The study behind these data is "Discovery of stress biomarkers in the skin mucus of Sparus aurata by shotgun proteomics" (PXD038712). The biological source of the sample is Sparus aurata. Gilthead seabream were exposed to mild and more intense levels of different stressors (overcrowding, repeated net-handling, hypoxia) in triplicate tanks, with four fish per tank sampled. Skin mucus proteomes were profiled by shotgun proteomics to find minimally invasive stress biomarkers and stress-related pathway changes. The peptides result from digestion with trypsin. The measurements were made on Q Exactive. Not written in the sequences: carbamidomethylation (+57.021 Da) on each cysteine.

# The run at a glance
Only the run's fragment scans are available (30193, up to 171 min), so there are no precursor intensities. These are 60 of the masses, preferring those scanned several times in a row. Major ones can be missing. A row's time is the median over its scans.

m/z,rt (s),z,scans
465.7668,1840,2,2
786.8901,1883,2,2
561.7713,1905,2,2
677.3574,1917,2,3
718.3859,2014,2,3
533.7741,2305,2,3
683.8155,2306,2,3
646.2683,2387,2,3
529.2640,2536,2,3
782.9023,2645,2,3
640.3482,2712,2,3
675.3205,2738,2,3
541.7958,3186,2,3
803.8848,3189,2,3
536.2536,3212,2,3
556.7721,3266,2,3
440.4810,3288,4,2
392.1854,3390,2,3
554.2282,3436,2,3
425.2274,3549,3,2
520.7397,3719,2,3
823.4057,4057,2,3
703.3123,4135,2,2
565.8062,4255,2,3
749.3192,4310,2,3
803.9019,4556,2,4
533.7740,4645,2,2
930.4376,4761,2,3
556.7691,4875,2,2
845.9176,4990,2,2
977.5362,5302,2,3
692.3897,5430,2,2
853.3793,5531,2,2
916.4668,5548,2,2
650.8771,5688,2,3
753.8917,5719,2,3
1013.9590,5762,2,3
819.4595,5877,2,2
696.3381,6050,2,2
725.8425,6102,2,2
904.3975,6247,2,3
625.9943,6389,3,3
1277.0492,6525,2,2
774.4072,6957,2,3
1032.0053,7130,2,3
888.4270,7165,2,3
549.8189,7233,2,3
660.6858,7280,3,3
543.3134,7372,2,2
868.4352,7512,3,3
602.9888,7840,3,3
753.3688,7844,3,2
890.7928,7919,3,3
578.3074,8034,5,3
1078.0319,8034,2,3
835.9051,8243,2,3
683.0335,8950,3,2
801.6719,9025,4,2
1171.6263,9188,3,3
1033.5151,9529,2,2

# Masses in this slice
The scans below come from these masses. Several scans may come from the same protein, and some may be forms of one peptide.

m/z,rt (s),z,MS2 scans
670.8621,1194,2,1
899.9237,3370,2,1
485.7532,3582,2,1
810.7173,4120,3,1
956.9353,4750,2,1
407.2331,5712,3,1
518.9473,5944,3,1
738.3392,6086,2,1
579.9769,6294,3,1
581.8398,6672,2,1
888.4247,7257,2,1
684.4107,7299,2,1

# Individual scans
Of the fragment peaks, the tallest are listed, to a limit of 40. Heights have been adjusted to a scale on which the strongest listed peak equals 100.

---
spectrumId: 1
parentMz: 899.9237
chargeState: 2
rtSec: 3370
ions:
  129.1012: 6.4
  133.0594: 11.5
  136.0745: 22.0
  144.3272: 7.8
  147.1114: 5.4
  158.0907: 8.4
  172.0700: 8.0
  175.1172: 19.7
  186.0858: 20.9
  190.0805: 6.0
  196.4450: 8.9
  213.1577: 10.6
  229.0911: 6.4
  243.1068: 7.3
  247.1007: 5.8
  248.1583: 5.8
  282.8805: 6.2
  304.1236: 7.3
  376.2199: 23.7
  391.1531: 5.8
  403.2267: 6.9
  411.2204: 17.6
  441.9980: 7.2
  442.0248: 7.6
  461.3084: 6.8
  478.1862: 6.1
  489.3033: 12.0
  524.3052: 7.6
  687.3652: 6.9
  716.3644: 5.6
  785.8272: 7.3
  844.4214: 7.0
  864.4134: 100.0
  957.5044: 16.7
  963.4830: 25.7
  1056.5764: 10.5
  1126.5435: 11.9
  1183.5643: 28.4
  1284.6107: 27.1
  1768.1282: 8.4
Candidate peptides:
1. NASNQTGYVPSNYVER	99%
Peak annotations: 175.1172 is y1, 403.2267 is y3, 864.4134 is y7, 963.4830 is y8, 1126.5435 is y9, 1183.5643 is y10, 1284.6107 is y11, 186.0858 is b2, 158.0907 is a2, 243.1068 is internal NQ, 136.0745 is immonium Y

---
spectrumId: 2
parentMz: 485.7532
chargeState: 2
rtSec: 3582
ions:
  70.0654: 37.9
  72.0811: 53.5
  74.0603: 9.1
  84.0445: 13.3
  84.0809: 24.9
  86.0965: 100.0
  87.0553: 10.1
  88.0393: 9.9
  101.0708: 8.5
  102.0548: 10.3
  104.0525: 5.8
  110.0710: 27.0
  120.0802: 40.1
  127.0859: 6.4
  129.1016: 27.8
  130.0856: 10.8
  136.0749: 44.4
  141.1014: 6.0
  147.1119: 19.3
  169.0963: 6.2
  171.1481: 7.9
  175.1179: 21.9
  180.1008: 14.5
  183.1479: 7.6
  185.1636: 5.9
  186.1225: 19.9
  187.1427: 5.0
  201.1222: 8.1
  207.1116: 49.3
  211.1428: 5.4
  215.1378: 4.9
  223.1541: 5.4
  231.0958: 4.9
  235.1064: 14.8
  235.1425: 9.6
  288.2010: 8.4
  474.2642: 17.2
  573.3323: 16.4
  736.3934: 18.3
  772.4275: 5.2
Candidate peptides:
1. SFYVAVER	99%
Peak annotations: 175.1179 is y1, 474.2642 is y4, 573.3323 is y5, 736.3934 is y6, 235.1064 is b2, 207.1116 is a2, 72.0811 is immonium V, 84.0445 is immonium E-18, 102.0548 is immonium E, 120.0802 is immonium F, 136.0749 is immonium Y

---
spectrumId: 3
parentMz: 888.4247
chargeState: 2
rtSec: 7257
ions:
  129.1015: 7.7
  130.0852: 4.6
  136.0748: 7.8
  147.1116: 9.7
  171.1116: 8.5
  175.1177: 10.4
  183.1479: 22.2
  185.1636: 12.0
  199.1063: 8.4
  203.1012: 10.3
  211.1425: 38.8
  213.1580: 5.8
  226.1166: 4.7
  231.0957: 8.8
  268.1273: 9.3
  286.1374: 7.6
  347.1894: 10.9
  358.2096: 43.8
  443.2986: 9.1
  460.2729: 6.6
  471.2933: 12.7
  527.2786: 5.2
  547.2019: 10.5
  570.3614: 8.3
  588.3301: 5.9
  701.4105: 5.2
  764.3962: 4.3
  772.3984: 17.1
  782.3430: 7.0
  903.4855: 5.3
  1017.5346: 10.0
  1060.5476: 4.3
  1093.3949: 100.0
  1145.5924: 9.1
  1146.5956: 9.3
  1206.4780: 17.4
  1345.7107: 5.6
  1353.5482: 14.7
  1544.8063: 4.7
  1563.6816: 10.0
Candidate peptides:
1. VIPLFLPQCEECDR	90%
Peak annotations: 175.1177 is y1, 1093.3949 is y8, 547.2019 is y8^2, 1206.4780 is y9, 1353.5482 is y10, 1563.6816 is y12, 782.3430 is y12^2, 213.1580 is b2, 570.3614 is b5, 185.1636 is a2, 358.2096 is internal PLF, 471.2933 is internal IPLF
Another precursor seems to contribute: TEPTSLQNMALQLAEK (2+), giving 147.1116 is y1, 231.0957 is b2, 347.1894 is y3, 460.2729 is y4, 588.3301 is y5, 701.4105 is y6, 903.4855 is y8, 1017.5346 is y9, 1145.5924 is y10, 1345.7107 is y12

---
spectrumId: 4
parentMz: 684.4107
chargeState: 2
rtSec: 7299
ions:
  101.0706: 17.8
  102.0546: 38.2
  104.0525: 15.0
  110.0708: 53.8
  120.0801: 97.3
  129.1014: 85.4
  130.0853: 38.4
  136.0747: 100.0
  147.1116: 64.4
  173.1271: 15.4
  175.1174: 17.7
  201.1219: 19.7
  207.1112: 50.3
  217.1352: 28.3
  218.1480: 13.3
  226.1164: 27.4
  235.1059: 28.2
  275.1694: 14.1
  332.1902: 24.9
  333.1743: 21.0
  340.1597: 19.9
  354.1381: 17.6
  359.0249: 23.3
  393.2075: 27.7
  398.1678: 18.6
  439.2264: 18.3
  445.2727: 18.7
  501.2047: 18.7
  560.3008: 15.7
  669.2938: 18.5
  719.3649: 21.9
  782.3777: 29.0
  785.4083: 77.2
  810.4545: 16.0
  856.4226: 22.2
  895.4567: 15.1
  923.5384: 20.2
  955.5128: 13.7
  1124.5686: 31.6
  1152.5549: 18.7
Candidate peptides:
1. PQRPFLAILGGAK	99%
Peak annotations: 147.1116 is y1, 218.1480 is y2, 275.1694 is y3, 332.1902 is y4, 445.2727 is y5, 226.1164 is b2, 810.4545 is b7, 923.5384 is b8, 129.1014 is y1-18, 130.0853 is y1-17, 201.1219 is y2-17, 101.0706 is immonium Q, 120.0801 is immonium F

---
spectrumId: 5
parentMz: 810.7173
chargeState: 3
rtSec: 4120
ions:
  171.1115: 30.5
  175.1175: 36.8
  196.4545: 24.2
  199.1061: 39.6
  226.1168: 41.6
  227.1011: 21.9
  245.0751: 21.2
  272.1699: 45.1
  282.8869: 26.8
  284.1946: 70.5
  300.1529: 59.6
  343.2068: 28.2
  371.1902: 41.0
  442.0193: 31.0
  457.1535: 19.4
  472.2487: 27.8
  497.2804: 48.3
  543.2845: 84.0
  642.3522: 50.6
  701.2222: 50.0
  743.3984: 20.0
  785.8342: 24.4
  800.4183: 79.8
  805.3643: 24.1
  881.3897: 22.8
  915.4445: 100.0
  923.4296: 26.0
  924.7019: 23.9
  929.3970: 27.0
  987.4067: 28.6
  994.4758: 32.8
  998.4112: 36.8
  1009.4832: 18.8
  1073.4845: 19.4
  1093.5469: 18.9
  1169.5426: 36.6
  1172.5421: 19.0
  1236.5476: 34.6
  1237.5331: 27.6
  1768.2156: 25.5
Candidate peptides:
1. TDPQQNGGEAFVNRDGTVAEAPR with an M+1 precursor	80%
2. TDPQQN(deam)GGEAFVNRDGTVAEAPR	10%
3. TDPQ(deam)QNGGEAFVNRDGTVAEAPR	5%
The 1 Da shift has two readings: isotope or deamidation.
Peak annotations, taking the likeliest candidate: 175.1175 is y1, 272.1699 is y2, 343.2068 is y3, 472.2487 is y4, 543.2845 is y5, 642.3522 is y6, 743.3984 is y7, 800.4183 is y8, 915.4445 is y9, 994.4758 is y19^2, 998.4112 is b10, 300.1529 is internal VAE, 371.1902 is internal VAEA

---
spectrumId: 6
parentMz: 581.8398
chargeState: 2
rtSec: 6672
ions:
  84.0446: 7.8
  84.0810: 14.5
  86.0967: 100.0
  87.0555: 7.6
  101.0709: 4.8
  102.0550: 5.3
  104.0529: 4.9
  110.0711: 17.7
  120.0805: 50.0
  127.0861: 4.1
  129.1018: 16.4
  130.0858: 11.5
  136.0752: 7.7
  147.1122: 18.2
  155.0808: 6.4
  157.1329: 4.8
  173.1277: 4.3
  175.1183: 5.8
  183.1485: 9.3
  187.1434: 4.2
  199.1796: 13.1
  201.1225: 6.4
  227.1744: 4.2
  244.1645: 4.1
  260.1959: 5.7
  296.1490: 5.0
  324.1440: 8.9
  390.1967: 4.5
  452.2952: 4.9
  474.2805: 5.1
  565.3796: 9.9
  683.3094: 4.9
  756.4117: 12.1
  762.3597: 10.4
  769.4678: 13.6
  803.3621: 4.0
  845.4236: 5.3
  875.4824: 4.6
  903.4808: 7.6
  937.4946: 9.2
Candidate peptides:
1. RGIFPANFIK	90%
Peak annotations: 147.1122 is y1, 260.1959 is y2, 474.2805 is b4, 756.4117 is b7, 903.4808 is b8, 129.1018 is y1-18, 130.0858 is y1-17, 875.4824 is a8, 84.0810 is immonium K-17, 86.0967 is immonium L/I, 87.0555 is immonium N, 120.0805 is immonium F

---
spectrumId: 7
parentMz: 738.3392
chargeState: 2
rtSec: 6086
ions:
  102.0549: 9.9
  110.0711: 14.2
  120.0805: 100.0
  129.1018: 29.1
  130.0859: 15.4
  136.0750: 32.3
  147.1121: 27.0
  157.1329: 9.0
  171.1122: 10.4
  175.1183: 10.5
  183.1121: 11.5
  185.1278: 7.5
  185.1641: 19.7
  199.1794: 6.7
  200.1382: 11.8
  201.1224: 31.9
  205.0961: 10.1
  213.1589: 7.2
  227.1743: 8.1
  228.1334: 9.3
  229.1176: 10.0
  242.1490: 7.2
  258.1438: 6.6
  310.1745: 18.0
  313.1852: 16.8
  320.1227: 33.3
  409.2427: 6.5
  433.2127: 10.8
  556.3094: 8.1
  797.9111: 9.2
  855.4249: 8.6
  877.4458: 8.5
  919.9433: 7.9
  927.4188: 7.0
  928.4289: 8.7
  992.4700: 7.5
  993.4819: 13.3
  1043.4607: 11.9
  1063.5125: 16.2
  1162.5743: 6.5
Candidate peptides:
1. FGDLDDQEFVYK	99%
Peak annotations: 147.1121 is y1, 310.1745 is y2, 409.2427 is y3, 556.3094 is y4, 928.4289 is y7, 1043.4607 is y8, 205.0961 is b2, 320.1227 is b3, 129.1018 is y1-18, 130.0859 is y1-17, 201.1224 is internal DL-28, 229.1176 is internal DL, 102.0549 is immonium E, 120.0805 is immonium F, 136.0750 is immonium Y
Another precursor seems to contribute: ALQVADFSGNPLSR (2+), giving 175.1183 is y1, 185.1278 is b2, 313.1852 is b3, 877.4458 is y8, 992.4700 is y9, 1063.5125 is y10, 1162.5743 is y11

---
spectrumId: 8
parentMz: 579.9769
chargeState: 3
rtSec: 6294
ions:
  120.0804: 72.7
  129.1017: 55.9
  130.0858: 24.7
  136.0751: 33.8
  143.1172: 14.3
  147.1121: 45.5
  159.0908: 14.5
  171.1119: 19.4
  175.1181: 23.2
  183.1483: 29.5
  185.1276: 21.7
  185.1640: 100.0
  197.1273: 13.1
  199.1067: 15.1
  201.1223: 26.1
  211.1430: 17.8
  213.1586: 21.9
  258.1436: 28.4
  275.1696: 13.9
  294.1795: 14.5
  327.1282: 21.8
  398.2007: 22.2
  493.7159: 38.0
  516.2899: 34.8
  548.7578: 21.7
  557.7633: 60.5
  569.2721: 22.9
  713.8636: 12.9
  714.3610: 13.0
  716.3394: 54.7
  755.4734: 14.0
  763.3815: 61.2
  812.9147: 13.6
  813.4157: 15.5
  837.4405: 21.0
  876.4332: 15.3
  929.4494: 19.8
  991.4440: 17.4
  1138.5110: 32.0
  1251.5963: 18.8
Candidate peptides:
1. LVADAVRDEYAFLQK	90%
Peak annotations: 147.1121 is y1, 275.1696 is y2, 763.3815 is y13^2, 812.9147 is y14^2, 213.1586 is b2, 129.1017 is y1-18, 130.0858 is y1-17, 258.1436 is y2-17, 185.1640 is a2, 120.0804 is immonium F, 136.0751 is immonium Y, 813.4157 is y14^2 13C

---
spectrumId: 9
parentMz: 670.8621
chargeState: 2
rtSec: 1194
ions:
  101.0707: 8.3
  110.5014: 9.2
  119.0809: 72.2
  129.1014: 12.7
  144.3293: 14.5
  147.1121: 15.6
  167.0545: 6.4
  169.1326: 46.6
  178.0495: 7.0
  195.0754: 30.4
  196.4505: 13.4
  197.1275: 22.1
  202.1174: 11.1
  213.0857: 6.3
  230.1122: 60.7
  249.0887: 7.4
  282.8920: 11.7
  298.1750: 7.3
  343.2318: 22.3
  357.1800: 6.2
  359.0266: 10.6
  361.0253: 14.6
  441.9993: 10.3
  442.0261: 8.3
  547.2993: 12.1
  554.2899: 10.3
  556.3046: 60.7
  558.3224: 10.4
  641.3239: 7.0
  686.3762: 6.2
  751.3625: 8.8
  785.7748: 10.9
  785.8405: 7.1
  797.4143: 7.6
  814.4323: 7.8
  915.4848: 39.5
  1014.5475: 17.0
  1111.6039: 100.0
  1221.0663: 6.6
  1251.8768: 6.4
Candidate peptides:
1. TQPVTQQSQPVK	99%
Peak annotations: 147.1121 is y1, 343.2318 is y3, 558.3224 is y5, 686.3762 is y6, 814.4323 is y7, 915.4848 is y8, 1014.5475 is y9, 1111.6039 is y10, 556.3046 is y10^2, 230.1122 is b2, 129.1014 is y1-18, 797.4143 is y7-17, 547.2993 is y10-18^2, 213.0857 is b2-17, 202.1174 is a2, 169.1326 is internal PV-28, 197.1275 is internal PV, 298.1750 is internal PVT, 554.2899 is internal PVTQQ, 641.3239 is internal PVTQQS, 101.0707 is immonium Q

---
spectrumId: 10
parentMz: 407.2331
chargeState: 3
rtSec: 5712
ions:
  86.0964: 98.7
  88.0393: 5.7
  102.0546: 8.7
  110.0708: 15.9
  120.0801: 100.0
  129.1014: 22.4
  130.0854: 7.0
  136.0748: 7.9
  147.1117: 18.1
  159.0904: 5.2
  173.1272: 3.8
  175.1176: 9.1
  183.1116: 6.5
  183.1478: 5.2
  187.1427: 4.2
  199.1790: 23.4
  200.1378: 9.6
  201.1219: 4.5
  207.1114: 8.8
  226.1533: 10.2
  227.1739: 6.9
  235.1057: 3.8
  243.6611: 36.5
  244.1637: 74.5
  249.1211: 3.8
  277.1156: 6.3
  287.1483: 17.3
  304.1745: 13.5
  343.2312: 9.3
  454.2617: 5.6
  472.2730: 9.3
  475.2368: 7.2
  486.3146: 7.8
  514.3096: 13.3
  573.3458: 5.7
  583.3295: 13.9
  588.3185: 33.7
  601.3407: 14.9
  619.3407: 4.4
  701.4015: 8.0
Candidate peptides:
1. FRPLSFEVPK	99%
Peak annotations: 147.1117 is y1, 244.1637 is y2, 343.2312 is y3, 472.2730 is y4, 619.3407 is y5, 304.1745 is b2, 514.3096 is b4, 601.3407 is b5, 129.1014 is y1-18, 130.0854 is y1-17, 226.1533 is y2-18, 454.2617 is y4-18, 287.1483 is b2-17, 583.3295 is b5-18, 486.3146 is a4, 573.3458 is a5, 173.1272 is internal LS-28, 183.1116 is internal LS-18, 201.1219 is internal LS, 207.1114 is internal SF-28, 235.1057 is internal SF, 249.1211 is internal FE-28, 277.1156 is internal FE, 86.0964 is immonium L/I, 102.0546 is immonium E, 120.0801 is immonium F

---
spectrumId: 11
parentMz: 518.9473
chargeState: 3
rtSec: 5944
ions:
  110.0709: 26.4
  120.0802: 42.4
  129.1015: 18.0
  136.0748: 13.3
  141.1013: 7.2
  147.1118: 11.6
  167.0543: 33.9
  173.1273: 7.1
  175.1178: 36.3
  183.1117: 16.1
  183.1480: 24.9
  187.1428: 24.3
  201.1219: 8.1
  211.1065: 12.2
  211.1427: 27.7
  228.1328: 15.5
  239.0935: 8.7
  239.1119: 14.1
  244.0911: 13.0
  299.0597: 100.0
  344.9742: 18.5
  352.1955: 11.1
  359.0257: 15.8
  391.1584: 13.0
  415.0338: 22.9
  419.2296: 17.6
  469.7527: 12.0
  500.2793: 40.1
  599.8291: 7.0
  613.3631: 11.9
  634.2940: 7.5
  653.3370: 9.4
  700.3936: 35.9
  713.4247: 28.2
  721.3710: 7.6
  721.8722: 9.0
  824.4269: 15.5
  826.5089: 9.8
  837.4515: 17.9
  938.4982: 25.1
Candidate peptides:
1. LNEFITHSLPLDR	99%
Peak annotations: 175.1178 is y1, 500.2793 is y4, 613.3631 is y5, 700.3936 is y6, 837.4515 is y7, 419.2296 is y7^2, 938.4982 is y8, 469.7527 is y8^2, 599.8291 is y10^2, 721.3710 is y12^2, 228.1328 is b2, 211.1065 is b2-17, 352.1955 is internal ITH, 391.1584 is internal NEF, 110.0709 is immonium H, 120.0802 is immonium F, 721.8722 is y12^2 13C

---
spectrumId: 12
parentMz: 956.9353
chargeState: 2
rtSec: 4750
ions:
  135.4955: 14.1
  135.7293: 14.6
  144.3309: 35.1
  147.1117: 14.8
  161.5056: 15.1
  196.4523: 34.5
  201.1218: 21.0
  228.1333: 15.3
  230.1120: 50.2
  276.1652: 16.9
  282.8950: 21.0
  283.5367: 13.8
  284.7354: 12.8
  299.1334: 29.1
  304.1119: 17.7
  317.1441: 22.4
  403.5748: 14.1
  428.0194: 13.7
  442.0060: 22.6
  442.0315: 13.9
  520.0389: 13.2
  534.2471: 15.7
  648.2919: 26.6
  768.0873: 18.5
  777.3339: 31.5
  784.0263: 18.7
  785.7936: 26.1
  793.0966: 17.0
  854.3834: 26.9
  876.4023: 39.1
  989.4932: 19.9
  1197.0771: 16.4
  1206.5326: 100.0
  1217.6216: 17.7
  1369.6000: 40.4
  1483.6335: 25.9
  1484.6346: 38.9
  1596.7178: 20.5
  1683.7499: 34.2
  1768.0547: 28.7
Candidate peptides:
1. TQSLNYGCIVENEETR	99%
Peak annotations: 276.1652 is y2, 534.2471 is y4, 648.2919 is y5, 777.3339 is y6, 876.4023 is y7, 989.4932 is y8, 1206.5326 is y10, 1369.6000 is y11, 1483.6335 is y12, 1596.7178 is y13, 1683.7499 is y14, 230.1120 is b2, 317.1441 is b3, 299.1334 is b3-18, 201.1218 is internal SL, 228.1333 is internal LN, 1484.6346 is y12 13C

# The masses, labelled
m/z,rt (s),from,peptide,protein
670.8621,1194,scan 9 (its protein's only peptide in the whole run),TQPVTQQSQPVK,ZNF830 (rests on one peptide)
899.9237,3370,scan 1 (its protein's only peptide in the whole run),NASNQTGYVPSNYVER,NCK2 (rests on one peptide)
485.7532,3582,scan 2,SFYVAVER,RABIF
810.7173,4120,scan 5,TDPQQNGGEAFVNRDGTVAEAPR with an M+1 precursor (uncertain),AHCYL2
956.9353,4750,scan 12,TQSLNYGCIVENEETR,GMPPA
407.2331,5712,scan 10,FRPLSFEVPK,GMPPA
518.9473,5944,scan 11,LNEFITHSLPLDR,Alcohol dehydrogenase 5-like (A0A671YHK2)
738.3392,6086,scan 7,FGDLDDQEFVYK,DOCK6
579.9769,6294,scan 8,LVADAVRDEYAFLQK,DNM1L
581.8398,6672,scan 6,RGIFPANFIK,sh3d21
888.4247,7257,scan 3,VIPLFLPQCEECDR,Alcohol dehydrogenase 5-like (A0A671YHK2)
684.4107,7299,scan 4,PQRPFLAILGGAK,PGK2

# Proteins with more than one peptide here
- Scans 3 and 11: 2 peptides of Alcohol dehydrogenase 5-like (LOC115569221, A0A671YHK2). These scans cover residues 125-138 and 377-389 of its 415 residues.
- Scans 10 and 12: 2 peptides of GDP-mannose pyrophosphorylase Aa (GMPPA, A0A671XKA4). These scans cover residues 17-26 and 149-164 of its 427 residues.